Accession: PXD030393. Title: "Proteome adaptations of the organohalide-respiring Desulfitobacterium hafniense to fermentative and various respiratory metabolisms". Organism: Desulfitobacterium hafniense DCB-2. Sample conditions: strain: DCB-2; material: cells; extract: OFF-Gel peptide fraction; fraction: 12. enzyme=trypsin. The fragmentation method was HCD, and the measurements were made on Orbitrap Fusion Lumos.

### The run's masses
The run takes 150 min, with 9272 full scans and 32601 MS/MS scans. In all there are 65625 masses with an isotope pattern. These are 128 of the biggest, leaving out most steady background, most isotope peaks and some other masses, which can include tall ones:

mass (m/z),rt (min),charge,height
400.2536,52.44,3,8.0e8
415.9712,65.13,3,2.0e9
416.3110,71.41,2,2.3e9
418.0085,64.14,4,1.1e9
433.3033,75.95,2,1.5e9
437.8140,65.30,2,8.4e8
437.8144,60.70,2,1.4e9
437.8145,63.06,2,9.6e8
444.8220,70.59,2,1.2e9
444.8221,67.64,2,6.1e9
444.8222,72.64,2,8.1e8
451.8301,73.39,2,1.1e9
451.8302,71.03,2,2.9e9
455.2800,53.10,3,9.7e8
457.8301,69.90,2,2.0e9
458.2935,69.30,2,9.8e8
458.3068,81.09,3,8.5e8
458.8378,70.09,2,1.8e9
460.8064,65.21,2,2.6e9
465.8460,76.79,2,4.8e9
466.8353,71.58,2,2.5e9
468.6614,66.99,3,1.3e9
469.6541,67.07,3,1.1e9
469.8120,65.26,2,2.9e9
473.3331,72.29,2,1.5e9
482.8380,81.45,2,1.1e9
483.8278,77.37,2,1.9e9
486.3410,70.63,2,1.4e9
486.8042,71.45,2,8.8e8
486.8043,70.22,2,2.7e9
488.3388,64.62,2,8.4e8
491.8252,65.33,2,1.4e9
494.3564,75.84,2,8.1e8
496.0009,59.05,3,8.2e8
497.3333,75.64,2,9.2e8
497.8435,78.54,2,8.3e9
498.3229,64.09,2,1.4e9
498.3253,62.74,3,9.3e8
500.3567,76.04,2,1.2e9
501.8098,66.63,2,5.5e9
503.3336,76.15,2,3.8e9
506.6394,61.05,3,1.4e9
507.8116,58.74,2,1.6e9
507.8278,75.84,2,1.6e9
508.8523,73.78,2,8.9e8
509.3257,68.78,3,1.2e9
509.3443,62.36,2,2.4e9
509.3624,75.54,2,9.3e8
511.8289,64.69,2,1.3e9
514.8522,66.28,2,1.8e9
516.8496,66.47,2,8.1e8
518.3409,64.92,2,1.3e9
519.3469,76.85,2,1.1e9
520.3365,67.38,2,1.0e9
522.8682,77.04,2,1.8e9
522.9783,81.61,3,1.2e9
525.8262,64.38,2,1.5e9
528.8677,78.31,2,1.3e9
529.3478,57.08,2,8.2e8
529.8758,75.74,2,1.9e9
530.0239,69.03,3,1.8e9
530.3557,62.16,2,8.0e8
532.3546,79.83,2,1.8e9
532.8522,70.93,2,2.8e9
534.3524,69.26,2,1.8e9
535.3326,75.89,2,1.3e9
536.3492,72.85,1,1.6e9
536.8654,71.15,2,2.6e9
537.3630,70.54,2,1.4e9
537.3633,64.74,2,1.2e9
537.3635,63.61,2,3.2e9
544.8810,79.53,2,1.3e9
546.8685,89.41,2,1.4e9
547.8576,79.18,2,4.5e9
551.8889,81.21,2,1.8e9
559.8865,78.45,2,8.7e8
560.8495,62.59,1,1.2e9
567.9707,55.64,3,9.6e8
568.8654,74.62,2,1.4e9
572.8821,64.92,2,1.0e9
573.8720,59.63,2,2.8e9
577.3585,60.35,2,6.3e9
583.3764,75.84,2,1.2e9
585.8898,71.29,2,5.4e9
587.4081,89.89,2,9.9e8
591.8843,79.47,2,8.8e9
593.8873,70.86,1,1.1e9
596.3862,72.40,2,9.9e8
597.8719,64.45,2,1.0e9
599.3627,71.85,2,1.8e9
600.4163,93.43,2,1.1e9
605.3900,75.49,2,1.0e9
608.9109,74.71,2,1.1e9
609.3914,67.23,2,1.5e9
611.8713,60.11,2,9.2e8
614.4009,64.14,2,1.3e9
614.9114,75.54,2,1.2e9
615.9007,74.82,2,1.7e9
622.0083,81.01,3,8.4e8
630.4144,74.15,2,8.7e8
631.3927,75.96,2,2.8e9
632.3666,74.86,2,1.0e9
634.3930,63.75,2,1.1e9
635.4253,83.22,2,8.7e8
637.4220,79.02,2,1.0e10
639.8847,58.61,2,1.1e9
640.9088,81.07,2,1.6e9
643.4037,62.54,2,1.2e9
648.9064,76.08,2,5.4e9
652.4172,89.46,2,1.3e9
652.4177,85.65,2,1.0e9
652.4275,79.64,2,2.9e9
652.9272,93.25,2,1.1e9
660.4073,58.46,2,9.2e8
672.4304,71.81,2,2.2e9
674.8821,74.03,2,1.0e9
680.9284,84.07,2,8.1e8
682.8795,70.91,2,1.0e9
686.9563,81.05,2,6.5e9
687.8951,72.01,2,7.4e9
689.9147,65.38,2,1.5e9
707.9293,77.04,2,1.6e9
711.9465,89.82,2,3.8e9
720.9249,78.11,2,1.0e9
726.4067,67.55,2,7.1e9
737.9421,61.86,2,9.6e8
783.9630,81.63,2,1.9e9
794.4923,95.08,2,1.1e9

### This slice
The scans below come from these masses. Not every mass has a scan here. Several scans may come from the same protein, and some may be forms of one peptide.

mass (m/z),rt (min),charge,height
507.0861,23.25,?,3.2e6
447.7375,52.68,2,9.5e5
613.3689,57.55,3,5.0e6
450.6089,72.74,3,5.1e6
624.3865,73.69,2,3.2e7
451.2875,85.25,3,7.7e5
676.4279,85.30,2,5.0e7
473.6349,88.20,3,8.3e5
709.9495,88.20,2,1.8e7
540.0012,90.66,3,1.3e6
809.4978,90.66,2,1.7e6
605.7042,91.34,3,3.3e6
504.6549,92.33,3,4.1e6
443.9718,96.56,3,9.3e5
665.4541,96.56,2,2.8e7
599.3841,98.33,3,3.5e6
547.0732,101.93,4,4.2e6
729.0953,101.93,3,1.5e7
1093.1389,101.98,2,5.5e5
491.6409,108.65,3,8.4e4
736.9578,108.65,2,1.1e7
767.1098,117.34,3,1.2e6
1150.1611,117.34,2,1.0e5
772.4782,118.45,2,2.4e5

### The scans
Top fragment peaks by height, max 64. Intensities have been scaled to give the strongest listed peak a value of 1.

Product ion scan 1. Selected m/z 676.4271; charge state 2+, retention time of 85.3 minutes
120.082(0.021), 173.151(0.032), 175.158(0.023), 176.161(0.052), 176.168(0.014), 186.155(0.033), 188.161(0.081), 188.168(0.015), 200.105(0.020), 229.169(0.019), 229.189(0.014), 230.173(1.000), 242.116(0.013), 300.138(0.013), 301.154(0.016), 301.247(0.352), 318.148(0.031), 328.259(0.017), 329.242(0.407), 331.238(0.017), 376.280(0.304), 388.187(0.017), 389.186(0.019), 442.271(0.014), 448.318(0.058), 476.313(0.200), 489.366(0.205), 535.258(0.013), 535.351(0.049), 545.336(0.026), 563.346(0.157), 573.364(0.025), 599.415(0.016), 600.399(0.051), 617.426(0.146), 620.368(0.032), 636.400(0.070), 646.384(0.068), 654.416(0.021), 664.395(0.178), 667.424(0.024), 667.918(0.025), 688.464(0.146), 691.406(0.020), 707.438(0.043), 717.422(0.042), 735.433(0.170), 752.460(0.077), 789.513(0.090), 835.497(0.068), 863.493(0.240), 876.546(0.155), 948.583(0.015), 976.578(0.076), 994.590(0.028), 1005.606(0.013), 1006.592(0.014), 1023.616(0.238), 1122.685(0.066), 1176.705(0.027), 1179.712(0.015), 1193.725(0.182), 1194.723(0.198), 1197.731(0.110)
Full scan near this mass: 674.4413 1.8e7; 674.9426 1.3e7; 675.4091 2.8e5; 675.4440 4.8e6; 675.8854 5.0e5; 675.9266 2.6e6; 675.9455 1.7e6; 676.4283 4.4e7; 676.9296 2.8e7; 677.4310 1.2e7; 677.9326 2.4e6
Peaks accounted for:
376.280  y1 +K(tmt)
489.366  y2 +L
617.426  y3 +Q
688.464  y4 +A
789.513  y5 +T
876.546  y6 +S
1023.616  y7 +F
329.242  b1 +(tmt)-V
476.313  b2 +F
563.346  b3 +S
664.395  b4 +T
735.433  b5 +A
863.493  b6 +Q
976.578  b7 +L
599.415  y3-H2O
600.399  y3-NH3
1005.606  y7-H2O
1006.592  y7-NH3
545.336  b3-H2O
646.384  b4-H2O
717.422  b5-H2O
301.247  a1
448.318  a2
535.351  a3
636.400  a4
707.438  a5
835.497  a6
948.583  a7
667.424  p-H2O^2
667.918  p-NH3^2
200.105  internal AQ
301.154  internal TAQ
388.187  internal STAQ
120.082  immonium F
230.173  cleaved tag
Putative IDs:
* (tmt)-VFSTAQLK(tmt) - firm, 99%

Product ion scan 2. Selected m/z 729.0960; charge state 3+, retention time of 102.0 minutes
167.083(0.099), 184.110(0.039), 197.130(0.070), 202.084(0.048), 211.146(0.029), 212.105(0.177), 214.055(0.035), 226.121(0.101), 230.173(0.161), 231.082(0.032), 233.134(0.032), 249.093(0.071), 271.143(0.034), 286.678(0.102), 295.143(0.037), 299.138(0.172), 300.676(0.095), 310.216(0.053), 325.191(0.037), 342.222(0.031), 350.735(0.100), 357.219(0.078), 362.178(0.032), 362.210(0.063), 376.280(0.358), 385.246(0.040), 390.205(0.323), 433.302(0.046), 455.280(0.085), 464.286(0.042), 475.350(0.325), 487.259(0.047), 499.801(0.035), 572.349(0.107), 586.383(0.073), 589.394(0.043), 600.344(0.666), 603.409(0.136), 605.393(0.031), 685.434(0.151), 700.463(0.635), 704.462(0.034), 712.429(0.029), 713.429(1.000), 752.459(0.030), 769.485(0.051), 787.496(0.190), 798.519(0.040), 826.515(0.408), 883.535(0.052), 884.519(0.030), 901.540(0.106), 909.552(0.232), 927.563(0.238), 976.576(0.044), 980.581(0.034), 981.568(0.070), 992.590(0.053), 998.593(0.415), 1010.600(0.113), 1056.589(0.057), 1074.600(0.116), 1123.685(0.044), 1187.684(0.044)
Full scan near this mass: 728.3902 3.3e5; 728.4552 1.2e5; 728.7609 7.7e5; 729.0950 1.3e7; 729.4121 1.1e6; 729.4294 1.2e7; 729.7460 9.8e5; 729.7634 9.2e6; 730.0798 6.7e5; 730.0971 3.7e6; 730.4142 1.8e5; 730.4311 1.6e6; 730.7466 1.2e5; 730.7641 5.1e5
Peaks accounted for:
376.280  y1 +K(tmt)
475.350  y2 +V
603.409  y3 +Q
700.463  y4 +P
350.735  y4^2
787.496  y5 +S
901.540  y6 +N
998.593  y7 +P
499.801  y7^2
390.205  b1 +(tmt)-C(cam)
487.259  b2 +P
600.344  b3 +L
713.429  b4 +I
826.515  b5 +I
927.563  b6 +T
1074.600  b7 +M(ox)
1187.684  b8 +L
586.383  y3-NH3
342.222  y4-NH3^2
769.485  y5-H2O
385.246  y5-H2O^2
883.535  y6-H2O
884.519  y6-NH3
980.581  y7-H2O
981.568  y7-NH3
909.552  b6-H2O
1010.600  b7-CH4SO
1056.589  b7-H2O
1123.685  b8-CH4SO
362.210  a1
572.349  a3
685.434  a4
798.519  a5
184.110  internal PN-CO
202.084  internal NS
211.146  internal PL
212.105  internal PN
226.121  internal PQ
231.082  internal TM(ox)-H2O
249.093  internal TM(ox)
299.138  internal PNS
325.191  internal LPN
362.178  internal ITM(ox)
230.173  cleaved tag
Putative IDs:
* (tmt)-C(cam)PLIITM(ox)LPNSPQVK(tmt) - firm, 99%
Apparently also in the isolation window: (tmt)-VYLVNTGWSGGAYGVGK(tmt), 3+, precursor 729.41. Ions: y2 433.302, y4 589.394, b3 605.393, b4 704.462, y5 752.459, b7 976.576

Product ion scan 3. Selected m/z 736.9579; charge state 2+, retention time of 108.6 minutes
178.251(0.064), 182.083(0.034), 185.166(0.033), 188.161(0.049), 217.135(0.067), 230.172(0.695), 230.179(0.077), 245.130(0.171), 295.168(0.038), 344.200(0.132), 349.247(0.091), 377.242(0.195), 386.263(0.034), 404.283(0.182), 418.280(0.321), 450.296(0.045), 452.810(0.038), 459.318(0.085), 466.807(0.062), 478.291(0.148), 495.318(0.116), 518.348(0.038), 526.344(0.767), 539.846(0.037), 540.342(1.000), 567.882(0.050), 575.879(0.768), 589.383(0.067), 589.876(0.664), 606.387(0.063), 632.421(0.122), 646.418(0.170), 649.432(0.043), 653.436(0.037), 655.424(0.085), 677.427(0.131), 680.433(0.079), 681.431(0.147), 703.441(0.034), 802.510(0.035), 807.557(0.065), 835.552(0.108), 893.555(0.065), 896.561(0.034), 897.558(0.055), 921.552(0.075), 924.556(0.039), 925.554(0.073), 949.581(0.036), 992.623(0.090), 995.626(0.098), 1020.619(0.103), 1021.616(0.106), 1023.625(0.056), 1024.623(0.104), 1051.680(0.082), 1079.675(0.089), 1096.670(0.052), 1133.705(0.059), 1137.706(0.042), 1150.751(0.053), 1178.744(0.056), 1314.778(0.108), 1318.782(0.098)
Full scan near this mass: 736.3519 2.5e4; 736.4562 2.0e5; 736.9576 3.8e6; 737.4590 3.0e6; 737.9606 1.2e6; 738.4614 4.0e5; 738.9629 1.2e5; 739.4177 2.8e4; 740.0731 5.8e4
Peaks accounted for:
182.083  y1 +Y
295.168  y2 +I
995.626  y6
1096.670  y7 +T
377.242  b1 +(tmt)-F
478.291  b2 +T
835.552  b3 +K(tmt)
466.807  b4^2 +P
1079.675  b5 +F
540.342  b5^2
1178.744  b6 +V
589.876  b6^2
646.418  b7^2 +I
349.247  a1
450.296  a2
807.557  a3
1051.680  a5
1150.751  a6
344.200  internal PFV
703.441  internal TK(tmt)PF
230.172  cleaved tag
Putative IDs:
* (tmt)-FTK(tmt)PFVIY - firm, 99%

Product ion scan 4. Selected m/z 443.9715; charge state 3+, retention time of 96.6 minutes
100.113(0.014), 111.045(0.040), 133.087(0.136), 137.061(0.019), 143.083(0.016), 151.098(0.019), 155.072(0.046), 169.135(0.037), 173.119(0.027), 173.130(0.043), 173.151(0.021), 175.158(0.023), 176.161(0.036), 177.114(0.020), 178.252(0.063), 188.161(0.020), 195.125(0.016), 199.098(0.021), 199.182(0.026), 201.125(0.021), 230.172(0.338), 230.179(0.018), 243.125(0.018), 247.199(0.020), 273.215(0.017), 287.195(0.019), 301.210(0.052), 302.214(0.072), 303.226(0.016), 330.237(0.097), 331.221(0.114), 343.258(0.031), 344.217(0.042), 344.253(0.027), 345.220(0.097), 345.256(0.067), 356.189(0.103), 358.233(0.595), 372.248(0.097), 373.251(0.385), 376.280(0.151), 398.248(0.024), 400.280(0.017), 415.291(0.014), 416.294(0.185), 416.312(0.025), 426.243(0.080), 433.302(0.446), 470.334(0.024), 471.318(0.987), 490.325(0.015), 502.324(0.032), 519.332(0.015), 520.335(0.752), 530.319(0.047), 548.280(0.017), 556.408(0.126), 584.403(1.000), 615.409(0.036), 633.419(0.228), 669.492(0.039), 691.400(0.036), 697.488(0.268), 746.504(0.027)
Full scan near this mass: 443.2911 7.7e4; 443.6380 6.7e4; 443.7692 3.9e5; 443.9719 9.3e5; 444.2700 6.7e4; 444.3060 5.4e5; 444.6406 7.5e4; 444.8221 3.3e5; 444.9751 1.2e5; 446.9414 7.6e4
Peaks accounted for:
376.280  y1 +K(tmt)
433.302  y2 +G
520.335  y3 +S
633.419  y4 +L
746.504  y5 +I
358.233  b1 +(tmt)-Q
471.318  b2 +L
584.403  b3 +L
697.488  b4 +I
415.291  y2-H2O
502.324  y3-H2O
615.409  y4-H2O
330.237  a1
556.408  a3
669.492  a4
173.130  internal LS-CO
201.125  internal LS
230.172  cleaved tag
Putative IDs:
* (tmt)-QLLILSGK(tmt) - firm, 99%

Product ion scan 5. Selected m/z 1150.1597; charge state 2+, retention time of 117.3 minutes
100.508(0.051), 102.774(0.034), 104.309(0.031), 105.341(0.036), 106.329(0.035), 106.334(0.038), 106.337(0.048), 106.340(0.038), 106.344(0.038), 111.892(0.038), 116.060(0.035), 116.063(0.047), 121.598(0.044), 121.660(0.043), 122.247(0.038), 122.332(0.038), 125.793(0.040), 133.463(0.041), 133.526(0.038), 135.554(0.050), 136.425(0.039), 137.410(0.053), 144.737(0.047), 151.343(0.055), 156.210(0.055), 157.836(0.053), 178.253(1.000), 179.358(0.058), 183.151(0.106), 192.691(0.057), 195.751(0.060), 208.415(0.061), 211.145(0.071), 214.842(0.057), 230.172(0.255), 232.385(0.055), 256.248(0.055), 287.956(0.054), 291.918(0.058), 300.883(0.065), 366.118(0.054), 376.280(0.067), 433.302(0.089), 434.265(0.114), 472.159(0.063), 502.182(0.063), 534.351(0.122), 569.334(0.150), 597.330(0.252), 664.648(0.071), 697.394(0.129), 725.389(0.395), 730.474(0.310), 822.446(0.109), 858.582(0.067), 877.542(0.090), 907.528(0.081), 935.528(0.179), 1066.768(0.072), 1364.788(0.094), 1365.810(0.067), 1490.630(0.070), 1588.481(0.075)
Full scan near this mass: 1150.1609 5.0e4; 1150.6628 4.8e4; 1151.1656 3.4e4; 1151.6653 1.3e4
Peaks accounted for:
376.280  y1 +K(tmt)
433.302  y2 +G
534.351  y3 +T
730.474  y5 +PV
877.542  y6 +F
1364.788  y10
434.265  b2 +(tmt)-FG
597.330  b3 +Y
725.389  b4 +Q
822.446  b5 +P
935.528  b6 +I
569.334  a3
697.394  a4
907.528  a6
230.172  cleaved tag
Putative IDs:
* (tmt)-FGYQPIPIYNFPVTGK(tmt) - firm, 99%

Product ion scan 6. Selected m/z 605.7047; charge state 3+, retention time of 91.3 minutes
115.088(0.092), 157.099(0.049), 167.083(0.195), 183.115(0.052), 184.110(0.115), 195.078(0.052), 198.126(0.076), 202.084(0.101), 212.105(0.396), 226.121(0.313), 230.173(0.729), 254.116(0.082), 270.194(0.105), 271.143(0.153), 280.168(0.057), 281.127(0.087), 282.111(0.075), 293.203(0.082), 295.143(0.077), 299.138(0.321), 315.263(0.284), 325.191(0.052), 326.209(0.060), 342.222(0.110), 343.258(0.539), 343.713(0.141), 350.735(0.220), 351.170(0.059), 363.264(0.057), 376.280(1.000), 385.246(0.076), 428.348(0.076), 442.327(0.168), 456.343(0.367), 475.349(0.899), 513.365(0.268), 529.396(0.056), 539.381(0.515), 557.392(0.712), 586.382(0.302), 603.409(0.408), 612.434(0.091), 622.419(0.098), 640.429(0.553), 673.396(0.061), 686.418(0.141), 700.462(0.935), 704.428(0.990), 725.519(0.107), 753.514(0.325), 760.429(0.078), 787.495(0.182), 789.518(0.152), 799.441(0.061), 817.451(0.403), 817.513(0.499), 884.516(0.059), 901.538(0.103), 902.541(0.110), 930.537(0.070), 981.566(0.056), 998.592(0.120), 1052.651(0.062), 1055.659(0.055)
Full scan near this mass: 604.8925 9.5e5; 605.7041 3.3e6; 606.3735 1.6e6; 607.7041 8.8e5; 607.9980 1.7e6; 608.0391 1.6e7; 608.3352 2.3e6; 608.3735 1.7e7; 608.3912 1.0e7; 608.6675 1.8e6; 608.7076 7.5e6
Relative to scan 2, this peptide measures about 370.17 Da lighter. Shared peaks include scan 2's y1, y2, y3, y4, y4^2, y5, y6 and y7. Moved by the same mass: that scan's b4 to 343.258 (b1 here), b5 to 456.343 (b2 here), b6 to 557.392 (b3 here), b7 to 704.428 (b4 here), b8 to 817.513 (b5 here).
Peaks accounted for:
376.280  y1 +K(tmt)
475.349  y2 +V
603.409  y3 +Q
700.462  y4 +P
350.735  y4^2
787.495  y5 +S
901.538  y6 +N
998.592  y7 +P
343.258  b1 +(tmt)-I
456.343  b2 +I
557.392  b3 +T
704.428  b4 +M(ox)
817.513  b5 +L
586.382  y3-NH3
342.222  y4-NH3^2
385.246  y5-H2O^2
884.516  y6-NH3
981.566  y7-NH3
539.381  b3-H2O
640.429  b4-CH4SO
686.418  b4-H2O
753.514  b5-CH4SO
315.263  a1
428.348  a2
529.396  a3
789.518  a5
184.110  internal PN-CO
198.126  internal PQ-CO
202.084  internal NS
212.105  internal PN
226.121  internal PQ
281.127  internal PNS-H2O
299.138  internal PNS
325.191  internal LPN
230.173  cleaved tag
902.541  y6+i
Putative IDs:
* (tmt)-IITM(ox)LPNSPQVK(tmt) - firm, 99%

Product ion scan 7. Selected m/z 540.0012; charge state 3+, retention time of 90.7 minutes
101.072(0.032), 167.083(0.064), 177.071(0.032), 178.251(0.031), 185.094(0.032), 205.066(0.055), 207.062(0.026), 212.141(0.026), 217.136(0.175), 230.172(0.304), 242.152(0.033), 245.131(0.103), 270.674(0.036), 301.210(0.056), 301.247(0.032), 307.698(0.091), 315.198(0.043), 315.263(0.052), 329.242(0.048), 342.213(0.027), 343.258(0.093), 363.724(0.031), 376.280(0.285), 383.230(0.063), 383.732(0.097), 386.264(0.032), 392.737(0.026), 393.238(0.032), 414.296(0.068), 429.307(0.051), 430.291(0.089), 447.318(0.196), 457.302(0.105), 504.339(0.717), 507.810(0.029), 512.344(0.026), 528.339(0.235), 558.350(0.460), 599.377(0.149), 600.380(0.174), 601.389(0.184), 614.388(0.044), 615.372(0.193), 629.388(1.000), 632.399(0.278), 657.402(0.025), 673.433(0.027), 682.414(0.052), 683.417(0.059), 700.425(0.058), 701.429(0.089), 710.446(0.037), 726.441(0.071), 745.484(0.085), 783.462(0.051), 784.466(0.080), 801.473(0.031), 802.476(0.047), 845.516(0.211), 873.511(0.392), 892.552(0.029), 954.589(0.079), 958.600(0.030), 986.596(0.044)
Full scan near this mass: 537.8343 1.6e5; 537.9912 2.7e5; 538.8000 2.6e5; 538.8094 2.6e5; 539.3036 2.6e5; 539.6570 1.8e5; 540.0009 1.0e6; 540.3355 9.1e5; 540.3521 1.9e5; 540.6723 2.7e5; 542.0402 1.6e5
Peaks accounted for:
376.280  y1 +K(tmt)
447.318  y2 +A
504.339  y3 +G
632.399  y4 +Q
745.484  y5 +L
892.552  y6 +F
343.258  b1 +(tmt)-I
430.291  b2 +S
558.350  b3 +Q
629.388  b4 +A
726.441  b5 +P
873.511  b6 +F
986.596  b7 +L
429.307  y2-H2O
614.388  y4-H2O
615.372  y4-NH3
315.263  a1
601.389  a4
845.516  a6
958.600  a7
217.136  internal PF-CO
242.152  internal LQ
245.131  internal PF
101.072  immonium Q
230.172  cleaved tag
Putative IDs:
* (tmt)-ISQAPFLQGAK(tmt) - firm, 99%

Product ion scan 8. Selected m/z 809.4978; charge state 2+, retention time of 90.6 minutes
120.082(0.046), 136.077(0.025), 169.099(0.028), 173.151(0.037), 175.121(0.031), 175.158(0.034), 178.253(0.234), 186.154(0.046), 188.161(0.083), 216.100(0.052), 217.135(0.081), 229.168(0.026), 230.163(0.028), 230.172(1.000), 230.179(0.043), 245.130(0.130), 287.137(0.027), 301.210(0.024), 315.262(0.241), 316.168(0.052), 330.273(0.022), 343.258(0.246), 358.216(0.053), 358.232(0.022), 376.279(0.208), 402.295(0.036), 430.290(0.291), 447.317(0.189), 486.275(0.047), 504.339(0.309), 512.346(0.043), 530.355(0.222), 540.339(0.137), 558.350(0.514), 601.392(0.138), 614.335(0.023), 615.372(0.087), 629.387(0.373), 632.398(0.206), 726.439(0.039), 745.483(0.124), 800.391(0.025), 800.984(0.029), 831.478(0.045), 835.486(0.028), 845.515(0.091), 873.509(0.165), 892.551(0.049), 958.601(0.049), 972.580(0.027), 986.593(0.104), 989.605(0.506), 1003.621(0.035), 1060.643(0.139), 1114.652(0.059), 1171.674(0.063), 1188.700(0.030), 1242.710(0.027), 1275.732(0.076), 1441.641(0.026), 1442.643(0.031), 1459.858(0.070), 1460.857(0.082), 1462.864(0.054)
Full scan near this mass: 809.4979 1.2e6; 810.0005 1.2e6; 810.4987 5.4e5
Same neutral mass as scan 7, in a different charge state and at about the same time. The peaks in common include scan 7's b6, b7, y1, y2, y3, y4, y5 and y6.
Peaks accounted for:
376.279  y1 +K(tmt)
447.317  y2 +A
504.339  y3 +G
632.398  y4 +Q
745.483  y5 +L
892.551  y6 +F
989.605  y7 +P
1060.643  y8 +A
1188.700  y9 +Q
1275.732  y10 +S
343.258  b1 +(tmt)-I
430.290  b2 +S
558.350  b3 +Q
629.387  b4 +A
726.439  b5 +P
873.509  b6 +F
986.593  b7 +L
1114.652  b8 +Q
1171.674  b9 +G
1242.710  b10 +A
615.372  y4-NH3
972.580  y7-NH3
540.339  b3-H2O
315.262  a1
402.295  a2
530.355  a3
601.392  a4
845.515  a6
958.601  a7
800.984  p-NH3^2
169.099  internal AP
216.100  internal SQ
217.135  internal PF-CO
245.130  internal PF
287.137  internal SQA
316.168  internal APF
358.216  internal PFL
486.275  internal PFLQ
614.335  internal PFLQGA
120.082  immonium F
230.172  cleaved tag
Putative IDs:
* (tmt)-ISQAPFLQGAK(tmt) - firm, 99%

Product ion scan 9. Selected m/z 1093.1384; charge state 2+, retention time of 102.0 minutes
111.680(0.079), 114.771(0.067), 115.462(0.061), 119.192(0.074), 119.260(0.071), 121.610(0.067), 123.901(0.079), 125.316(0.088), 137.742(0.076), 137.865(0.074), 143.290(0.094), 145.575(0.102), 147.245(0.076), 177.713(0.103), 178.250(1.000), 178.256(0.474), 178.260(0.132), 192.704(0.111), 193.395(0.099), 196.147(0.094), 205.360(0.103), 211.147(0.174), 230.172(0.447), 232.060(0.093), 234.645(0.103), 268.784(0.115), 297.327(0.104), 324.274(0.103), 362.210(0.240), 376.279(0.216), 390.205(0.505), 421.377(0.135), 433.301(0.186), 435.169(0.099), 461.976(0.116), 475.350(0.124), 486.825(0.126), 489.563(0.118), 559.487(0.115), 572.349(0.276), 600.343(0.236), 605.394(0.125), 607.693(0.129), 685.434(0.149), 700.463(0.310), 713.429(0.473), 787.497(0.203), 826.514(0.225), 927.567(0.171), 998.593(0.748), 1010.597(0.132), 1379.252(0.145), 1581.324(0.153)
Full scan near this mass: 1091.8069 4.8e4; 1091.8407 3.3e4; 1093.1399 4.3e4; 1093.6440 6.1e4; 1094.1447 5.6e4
The same neutral mass as scan 2, in a different charge state and at about the same time. The peaks in common include that scan's b4, b5, b6, y1, y2, y4, y5 and y7.
Peaks accounted for:
376.279  y1 +K(tmt)
475.350  y2 +V
700.463  y4 +PQ
787.497  y5 +S
998.593  y7 +PN
390.205  b1 +(tmt)-C(cam)
600.343  b3 +PL
713.429  b4 +I
826.514  b5 +I
927.567  b6 +T
1010.597  b7-CH4SO
362.210  a1
572.349  a3
685.434  a4
230.172  cleaved tag
Putative IDs:
* (tmt)-C(cam)PLIITM(ox)LPNSPQVK(tmt) - firm, 99%

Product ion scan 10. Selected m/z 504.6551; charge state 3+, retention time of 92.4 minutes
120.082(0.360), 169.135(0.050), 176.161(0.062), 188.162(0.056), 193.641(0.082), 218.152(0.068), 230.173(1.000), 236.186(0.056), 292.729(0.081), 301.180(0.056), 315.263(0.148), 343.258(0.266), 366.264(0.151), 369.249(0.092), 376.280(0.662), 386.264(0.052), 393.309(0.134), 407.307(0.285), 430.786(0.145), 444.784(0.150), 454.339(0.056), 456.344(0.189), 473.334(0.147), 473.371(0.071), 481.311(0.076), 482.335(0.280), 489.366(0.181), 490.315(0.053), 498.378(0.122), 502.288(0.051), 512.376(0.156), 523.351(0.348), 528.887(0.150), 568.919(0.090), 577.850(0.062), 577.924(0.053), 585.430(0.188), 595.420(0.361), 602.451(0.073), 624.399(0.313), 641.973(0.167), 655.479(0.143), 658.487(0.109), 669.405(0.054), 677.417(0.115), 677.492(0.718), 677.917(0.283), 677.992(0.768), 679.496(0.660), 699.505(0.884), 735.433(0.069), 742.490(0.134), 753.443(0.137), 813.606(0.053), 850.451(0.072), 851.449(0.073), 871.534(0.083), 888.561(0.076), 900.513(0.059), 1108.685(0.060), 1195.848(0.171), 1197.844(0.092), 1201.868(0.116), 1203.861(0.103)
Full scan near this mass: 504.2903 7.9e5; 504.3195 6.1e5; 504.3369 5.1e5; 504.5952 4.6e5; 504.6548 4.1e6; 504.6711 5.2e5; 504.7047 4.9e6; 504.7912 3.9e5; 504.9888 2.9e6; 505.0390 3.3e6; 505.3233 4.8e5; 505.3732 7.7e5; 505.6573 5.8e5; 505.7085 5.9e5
Peaks accounted for:
376.280  y1 +K(tmt)
523.351  y2 +F
624.399  y3 +T
753.443  y4 +E
900.513  y5 +F
193.641  b1^2 +(tmt)-R
888.561  b5
444.784  b5^2
735.433  y4-H2O
482.335  b2-NH3
595.420  b3-NH3
742.490  b4-NH3
871.534  b5-NH3
120.082  immonium F
230.173  cleaved tag
Putative IDs:
* (tmt)-RLLFETFK(tmt) - firm, 99%

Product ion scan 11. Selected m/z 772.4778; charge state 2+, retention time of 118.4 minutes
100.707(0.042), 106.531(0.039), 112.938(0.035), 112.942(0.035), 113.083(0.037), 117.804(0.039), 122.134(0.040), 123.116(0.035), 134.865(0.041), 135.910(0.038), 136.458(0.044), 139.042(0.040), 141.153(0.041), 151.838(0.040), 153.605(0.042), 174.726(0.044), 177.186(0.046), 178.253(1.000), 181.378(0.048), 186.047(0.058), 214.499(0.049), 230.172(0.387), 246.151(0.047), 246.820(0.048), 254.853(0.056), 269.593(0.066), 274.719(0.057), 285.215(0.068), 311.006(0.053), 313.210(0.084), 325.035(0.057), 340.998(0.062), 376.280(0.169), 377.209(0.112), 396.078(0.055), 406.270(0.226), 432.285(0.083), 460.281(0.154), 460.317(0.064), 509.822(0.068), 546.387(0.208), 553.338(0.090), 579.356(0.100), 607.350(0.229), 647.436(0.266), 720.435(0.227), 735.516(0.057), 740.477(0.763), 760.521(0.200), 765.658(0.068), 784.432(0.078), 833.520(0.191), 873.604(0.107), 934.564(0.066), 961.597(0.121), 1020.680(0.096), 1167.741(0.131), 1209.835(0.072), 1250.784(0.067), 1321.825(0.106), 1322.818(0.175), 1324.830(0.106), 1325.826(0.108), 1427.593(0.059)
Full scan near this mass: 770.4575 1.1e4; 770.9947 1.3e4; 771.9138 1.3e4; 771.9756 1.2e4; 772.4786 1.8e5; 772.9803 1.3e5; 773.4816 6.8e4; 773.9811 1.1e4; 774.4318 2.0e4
Peaks accounted for:
376.280  y1 +K(tmt)
546.387  y3 +GL
647.436  y4 +T
760.521  y5 +L
873.604  y6 +L
1020.680  y7 +F
1167.741  y8 +F
377.209  b1 +(tmt)-M(ox)
784.432  b4 +FFL
460.281  b2-CH4SO
607.350  b3-CH4SO
720.435  b4-CH4SO
833.520  b5-CH4SO
934.564  b6-CH4SO
740.477  p-CH4SO^2
230.172  cleaved tag
Putative IDs:
* (tmt)-M(ox)FFLLTGLK(tmt) - firm, 99%

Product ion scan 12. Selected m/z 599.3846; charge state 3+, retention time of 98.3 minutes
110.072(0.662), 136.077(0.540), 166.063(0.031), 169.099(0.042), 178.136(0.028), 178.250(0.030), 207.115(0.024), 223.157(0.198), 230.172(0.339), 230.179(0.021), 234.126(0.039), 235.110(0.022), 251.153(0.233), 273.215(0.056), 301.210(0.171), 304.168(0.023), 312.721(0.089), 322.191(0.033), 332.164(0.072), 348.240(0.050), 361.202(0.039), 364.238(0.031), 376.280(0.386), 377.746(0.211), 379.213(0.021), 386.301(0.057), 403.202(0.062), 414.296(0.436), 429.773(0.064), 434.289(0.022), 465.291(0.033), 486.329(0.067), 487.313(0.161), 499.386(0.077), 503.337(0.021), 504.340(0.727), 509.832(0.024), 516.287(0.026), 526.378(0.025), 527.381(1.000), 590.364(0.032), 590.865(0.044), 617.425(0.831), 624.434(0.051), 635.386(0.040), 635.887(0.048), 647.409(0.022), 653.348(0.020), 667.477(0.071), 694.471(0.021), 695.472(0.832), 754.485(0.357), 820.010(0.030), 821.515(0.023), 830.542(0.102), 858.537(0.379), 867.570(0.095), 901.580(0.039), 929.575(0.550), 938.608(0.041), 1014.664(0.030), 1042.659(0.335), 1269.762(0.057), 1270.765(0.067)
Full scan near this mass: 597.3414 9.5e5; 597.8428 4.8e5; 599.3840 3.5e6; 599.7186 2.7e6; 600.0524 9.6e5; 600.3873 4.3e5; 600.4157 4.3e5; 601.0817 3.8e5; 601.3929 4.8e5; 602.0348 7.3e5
Peaks accounted for:
376.280  y1 +K(tmt)
504.340  y2 +Q
617.425  y3 +L
754.485  y4 +H
377.746  y4^2
867.570  y5 +L
434.289  y5^2
938.608  y6 +A
1269.762  y9 +PAY
635.386  y9^2
301.210  b1 +(tmt)-A
414.296  b2 +L
527.381  b3 +L
624.434  b4 +P
695.472  b5 +A
858.537  b6 +Y
929.575  b7 +A
1042.659  b8 +L
590.364  b9^2 +H
486.329  y2-H2O
487.313  y2-NH3
273.215  a1
386.301  a2
499.386  a3
667.477  a5
830.542  a6
901.580  a7
1014.664  a8
169.099  internal PA
207.115  internal AY-CO
223.157  internal LH-CO
235.110  internal AY
251.153  internal LH
322.191  internal ALH
332.164  internal PAY
364.238  internal LHL
379.213  internal HLQ
403.202  internal PAYA
516.287  internal PAYAL
653.348  internal PAYALH
110.072  immonium H
136.077  immonium Y
230.172  cleaved tag
590.865  b9^2+i
635.887  y9^2+i
1270.765  y9+i
Putative IDs:
* (tmt)-ALLPAYALHLQK(tmt) - firm, 99%

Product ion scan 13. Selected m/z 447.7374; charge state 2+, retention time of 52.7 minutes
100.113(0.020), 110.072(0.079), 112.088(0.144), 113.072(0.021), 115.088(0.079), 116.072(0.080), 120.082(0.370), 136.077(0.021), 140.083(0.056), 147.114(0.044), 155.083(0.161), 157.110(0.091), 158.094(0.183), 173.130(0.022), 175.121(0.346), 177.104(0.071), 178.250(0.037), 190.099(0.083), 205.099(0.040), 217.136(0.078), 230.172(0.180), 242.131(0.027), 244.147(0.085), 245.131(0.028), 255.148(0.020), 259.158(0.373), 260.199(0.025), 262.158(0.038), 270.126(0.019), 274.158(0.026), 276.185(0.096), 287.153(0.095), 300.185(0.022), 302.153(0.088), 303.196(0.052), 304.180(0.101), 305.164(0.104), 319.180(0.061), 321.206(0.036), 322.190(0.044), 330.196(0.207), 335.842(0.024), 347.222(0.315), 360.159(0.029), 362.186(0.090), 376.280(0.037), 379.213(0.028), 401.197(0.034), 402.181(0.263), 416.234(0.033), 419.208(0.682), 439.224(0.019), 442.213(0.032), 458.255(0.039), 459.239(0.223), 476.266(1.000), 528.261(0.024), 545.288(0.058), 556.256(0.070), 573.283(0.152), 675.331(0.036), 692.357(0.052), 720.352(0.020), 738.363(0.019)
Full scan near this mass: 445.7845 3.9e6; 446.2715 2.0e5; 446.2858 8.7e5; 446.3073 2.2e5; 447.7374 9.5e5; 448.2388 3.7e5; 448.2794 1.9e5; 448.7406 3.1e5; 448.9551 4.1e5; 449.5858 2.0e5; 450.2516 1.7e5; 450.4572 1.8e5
Peaks accounted for:
175.121  y1 +R
322.190  y2 +F
379.213  y3 +G
476.266  y4 +P
738.363  y6 +FD
304.180  b2 +RF
419.208  b3 +D
573.283  b5 +PG
720.352  b6 +F
157.110  y1-H2O
158.094  y1-NH3
305.164  y2-NH3
362.186  y3-NH3
458.255  y4-H2O
459.239  y4-NH3
287.153  b2-NH3
401.197  b3-H2O
402.181  b3-NH3
556.256  b5-NH3
276.185  a2
545.288  a5
692.357  a6
439.224  p-NH3^2
155.083  internal PG
177.104  internal GF-CO
205.099  internal GF
302.153  internal PGF
360.159  internal FDP
112.088  immonium R-NH3
120.082  immonium F
Putative IDs:
* RFDPGFR - firm, 99%

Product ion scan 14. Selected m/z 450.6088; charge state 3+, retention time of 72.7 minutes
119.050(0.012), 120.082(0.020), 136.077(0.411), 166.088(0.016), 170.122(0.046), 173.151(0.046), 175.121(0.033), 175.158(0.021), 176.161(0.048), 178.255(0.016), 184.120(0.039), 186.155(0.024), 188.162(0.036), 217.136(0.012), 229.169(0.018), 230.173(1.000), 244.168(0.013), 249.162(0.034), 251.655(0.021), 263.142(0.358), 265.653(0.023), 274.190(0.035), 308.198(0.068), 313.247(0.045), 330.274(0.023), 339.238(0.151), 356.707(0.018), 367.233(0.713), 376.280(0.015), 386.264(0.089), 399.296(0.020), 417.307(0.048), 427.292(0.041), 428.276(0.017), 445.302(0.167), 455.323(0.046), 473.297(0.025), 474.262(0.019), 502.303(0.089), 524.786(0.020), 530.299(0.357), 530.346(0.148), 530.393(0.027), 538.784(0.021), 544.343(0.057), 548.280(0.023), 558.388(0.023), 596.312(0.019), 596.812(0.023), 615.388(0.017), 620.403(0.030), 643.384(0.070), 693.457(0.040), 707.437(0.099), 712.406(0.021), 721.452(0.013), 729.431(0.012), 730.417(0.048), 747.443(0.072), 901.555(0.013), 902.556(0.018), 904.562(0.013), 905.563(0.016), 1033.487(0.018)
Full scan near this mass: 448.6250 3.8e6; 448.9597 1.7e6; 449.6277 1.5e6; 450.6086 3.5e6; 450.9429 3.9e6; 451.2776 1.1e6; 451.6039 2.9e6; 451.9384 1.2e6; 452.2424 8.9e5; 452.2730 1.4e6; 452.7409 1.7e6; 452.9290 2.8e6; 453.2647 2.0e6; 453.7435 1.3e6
Peaks accounted for:
166.088  y1 +F
263.142  y2 +P
620.403  y3 +K(tmt)
707.437  y4 +S
367.233  b1 +(tmt)-H
184.120  b1^2
530.299  b2 +Y
265.653  b2^2
643.384  b3 +I
730.417  b4 +S
544.343  b5^2 +K(tmt)
712.406  b4-H2O
356.707  b4-H2O^2
339.238  a1
502.303  a2
615.388  a3
417.307  internal SK(tmt)-CO
427.292  internal SK(tmt)-H2O
445.302  internal SK(tmt)
455.323  internal K(tmt)P
558.388  internal ISK(tmt)
721.452  internal YISK(tmt)
120.082  immonium F
136.077  immonium Y
230.173  cleaved tag
Putative IDs:
* (tmt)-HYISK(tmt)PF - firm, 98%

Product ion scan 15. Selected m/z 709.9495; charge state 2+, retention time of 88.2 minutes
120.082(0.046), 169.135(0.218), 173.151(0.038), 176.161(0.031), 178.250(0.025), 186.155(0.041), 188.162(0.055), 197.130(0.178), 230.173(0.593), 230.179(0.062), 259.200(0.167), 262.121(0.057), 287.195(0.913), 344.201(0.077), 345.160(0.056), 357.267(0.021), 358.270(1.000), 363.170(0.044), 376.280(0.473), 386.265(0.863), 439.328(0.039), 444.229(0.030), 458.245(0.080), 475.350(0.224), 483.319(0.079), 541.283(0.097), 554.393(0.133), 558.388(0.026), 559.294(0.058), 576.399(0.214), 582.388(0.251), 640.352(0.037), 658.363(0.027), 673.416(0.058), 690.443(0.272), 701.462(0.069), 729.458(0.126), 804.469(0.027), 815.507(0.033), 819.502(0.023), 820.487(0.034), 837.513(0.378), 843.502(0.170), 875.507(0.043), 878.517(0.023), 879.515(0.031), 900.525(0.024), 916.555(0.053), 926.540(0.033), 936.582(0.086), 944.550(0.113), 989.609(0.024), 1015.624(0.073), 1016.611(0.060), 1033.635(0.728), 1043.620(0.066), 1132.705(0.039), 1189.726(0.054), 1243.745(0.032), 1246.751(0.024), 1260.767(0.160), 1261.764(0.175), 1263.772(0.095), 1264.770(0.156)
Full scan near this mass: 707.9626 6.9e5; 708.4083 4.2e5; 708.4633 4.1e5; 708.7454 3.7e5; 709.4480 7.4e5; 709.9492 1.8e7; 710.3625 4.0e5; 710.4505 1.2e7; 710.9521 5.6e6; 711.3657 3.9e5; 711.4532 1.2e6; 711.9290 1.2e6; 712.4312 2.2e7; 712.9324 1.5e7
Peaks accounted for:
376.280  y1 +K(tmt)
475.350  y2 +V
576.399  y3 +T
690.443  y4 +N
837.513  y5 +F
936.582  y6 +V
1033.635  y7 +P
1132.705  y8 +V
287.195  b1 +(tmt)-G
386.265  b2 +V
483.319  b3 +P
582.388  b4 +V
729.458  b5 +F
843.502  b6 +N
944.550  b7 +T
1043.620  b8 +V
558.388  y3-H2O
673.416  y4-NH3
819.502  y5-H2O
820.487  y5-NH3
1015.624  y7-H2O
1016.611  y7-NH3
926.540  b7-H2O
259.200  a1
358.270  a2
554.393  a4
701.462  a5
815.507  a6
916.555  a7
169.135  internal VP-CO
197.130  internal VP
262.121  internal FN
344.201  internal PVF
345.160  internal FNT-H2O
363.170  internal FNT
458.245  internal PVFN
559.294  internal PVFNT
658.363  internal PVFNTV
120.082  immonium F
230.173  cleaved tag
Putative IDs:
* (tmt)-GVPVFNTVK(tmt) - firm, 99%

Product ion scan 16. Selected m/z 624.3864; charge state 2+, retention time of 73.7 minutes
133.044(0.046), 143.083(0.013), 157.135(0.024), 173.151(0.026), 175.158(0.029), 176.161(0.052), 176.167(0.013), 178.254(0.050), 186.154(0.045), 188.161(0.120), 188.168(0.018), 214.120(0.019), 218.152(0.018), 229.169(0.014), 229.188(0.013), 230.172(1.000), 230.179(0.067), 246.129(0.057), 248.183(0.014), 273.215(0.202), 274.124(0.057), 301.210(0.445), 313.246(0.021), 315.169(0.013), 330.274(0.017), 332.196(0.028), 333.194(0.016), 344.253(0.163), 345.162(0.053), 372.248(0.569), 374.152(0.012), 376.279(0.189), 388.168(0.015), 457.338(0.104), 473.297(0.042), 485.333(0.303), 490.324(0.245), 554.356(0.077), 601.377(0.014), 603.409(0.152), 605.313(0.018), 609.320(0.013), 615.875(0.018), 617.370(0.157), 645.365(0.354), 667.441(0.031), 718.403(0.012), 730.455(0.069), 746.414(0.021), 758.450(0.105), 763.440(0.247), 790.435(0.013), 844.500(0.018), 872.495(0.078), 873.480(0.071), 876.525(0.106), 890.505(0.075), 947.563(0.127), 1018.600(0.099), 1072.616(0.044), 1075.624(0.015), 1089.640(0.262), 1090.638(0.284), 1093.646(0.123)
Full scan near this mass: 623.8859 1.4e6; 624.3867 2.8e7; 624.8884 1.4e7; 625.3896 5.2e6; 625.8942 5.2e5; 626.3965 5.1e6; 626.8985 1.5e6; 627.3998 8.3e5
Peaks accounted for:
376.279  y1 +K(tmt)
490.324  y2 +N
603.409  y3 +I
763.440  y4 +C(cam)
876.525  y5 +I
947.563  y6 +A
301.210  b1 +(tmt)-A
372.248  b2 +A
485.333  b3 +I
645.365  b4 +C(cam)
758.450  b5 +I
872.495  b6 +N
473.297  y2-NH3
746.414  y4-NH3
273.215  a1
344.253  a2
457.338  a3
617.370  a4
730.455  a5
844.500  a6
615.875  p-NH3^2
246.129  internal IC(cam)-CO
274.124  internal IC(cam)
345.162  internal AIC(cam)
388.168  internal C(cam)IN
133.044  immonium C(cam)
230.172  cleaved tag
Putative IDs:
* (tmt)-AAIC(cam)INK(tmt) - firm, 99%

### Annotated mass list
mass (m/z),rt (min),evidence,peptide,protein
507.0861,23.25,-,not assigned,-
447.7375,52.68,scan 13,RFDPGFR,2-hydroxy-3-oxopropionate reductase (B8G116)
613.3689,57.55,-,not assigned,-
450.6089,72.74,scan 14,(tmt)-HYISK(tmt)PF,Stage 0 sporulation protein A homolog (B8FZ84)
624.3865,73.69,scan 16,(tmt)-AAIC(cam)INK(tmt),Cobyrinic acid ac-diamide synthase (B8FRA9)
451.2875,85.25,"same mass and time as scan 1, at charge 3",(tmt)-VFSTAQLK(tmt),Cobyrinic acid ac-diamide synthase (B8FRA9)
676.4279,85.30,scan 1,(tmt)-VFSTAQLK(tmt),Cobyrinic acid ac-diamide synthase (B8FRA9)
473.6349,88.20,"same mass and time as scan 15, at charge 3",(tmt)-GVPVFNTVK(tmt),CoA-binding domain protein (B8G049)
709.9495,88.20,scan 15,(tmt)-GVPVFNTVK(tmt),CoA-binding domain protein (B8G049)
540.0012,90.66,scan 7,(tmt)-ISQAPFLQGAK(tmt),addB
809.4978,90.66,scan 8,(tmt)-ISQAPFLQGAK(tmt),addB
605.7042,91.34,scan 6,(tmt)-IITM(ox)LPNSPQVK(tmt),2-hydroxy-3-oxopropionate reductase (B8G116)
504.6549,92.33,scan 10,(tmt)-RLLFETFK(tmt),Stage 0 sporulation protein A homolog (B8FZ84)
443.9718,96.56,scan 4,(tmt)-QLLILSGK(tmt),Cobyrinic acid ac-diamide synthase (B8FRA9)
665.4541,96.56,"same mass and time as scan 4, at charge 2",(tmt)-QLLILSGK(tmt),Cobyrinic acid ac-diamide synthase (B8FRA9)
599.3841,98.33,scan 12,(tmt)-ALLPAYALHLQK(tmt),addB
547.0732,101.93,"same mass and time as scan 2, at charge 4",(tmt)-C(cam)PLIITM(ox)LPNSPQVK(tmt),2-hydroxy-3-oxopropionate reductase (B8G116)
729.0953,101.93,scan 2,(tmt)-C(cam)PLIITM(ox)LPNSPQVK(tmt),2-hydroxy-3-oxopropionate reductase (B8G116)
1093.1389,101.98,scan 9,(tmt)-C(cam)PLIITM(ox)LPNSPQVK(tmt),2-hydroxy-3-oxopropionate reductase (B8G116)
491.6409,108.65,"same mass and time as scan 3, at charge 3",(tmt)-FTK(tmt)PFVIY,CoA-binding domain protein (B8G049)
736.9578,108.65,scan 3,(tmt)-FTK(tmt)PFVIY,CoA-binding domain protein (B8G049)
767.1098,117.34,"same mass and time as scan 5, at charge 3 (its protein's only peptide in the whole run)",(tmt)-FGYQPIPIYNFPVTGK(tmt),Uroporphyrinogen decarboxylase (URO-D) domain-containing protein (B8FQP8) (rests on one peptide)
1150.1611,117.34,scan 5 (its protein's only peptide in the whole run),(tmt)-FGYQPIPIYNFPVTGK(tmt),Uroporphyrinogen decarboxylase (URO-D) domain-containing protein (B8FQP8) (rests on one peptide)
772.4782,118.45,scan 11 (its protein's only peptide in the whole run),(tmt)-M(ox)FFLLTGLK(tmt),Prokaryotic membrane lipoprotein lipid attachment site profile (B8G1F8) (rests on one peptide)

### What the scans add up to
- Scans 1, 4 and 16: 3 peptides of Cobyrinic acid ac-diamide synthase (Dhaf_1984, B8FRA9). These scans cover residues 3-10, 131-138 and 215-221 of its 287 residues.
- Scans 2, 6, 9 and 13: 3 peptides of 2-hydroxy-3-oxopropionate reductase (Dhaf_1173, B8G116). These scans cover residues 57-71 and 226-232 of its 296 residues.
- Scans 3 and 15: 2 peptides of CoA-binding domain protein (Dhaf_3087, B8G049). These scans cover residues 50-58 and 234-241 of its 298 residues.
- Scans 7, 8 and 12: 2 peptides of ATP-dependent helicase/deoxyribonuclease subunit B (addB, B8FXD8). These scans cover residues 184-194 and 705-716 of its 1218 residues.
- Scans 10 and 14: 2 peptides of Stage 0 sporulation protein A homolog (Dhaf_4841, B8FZ84). These scans cover residues 15-22 and 98-104 of its 118 residues.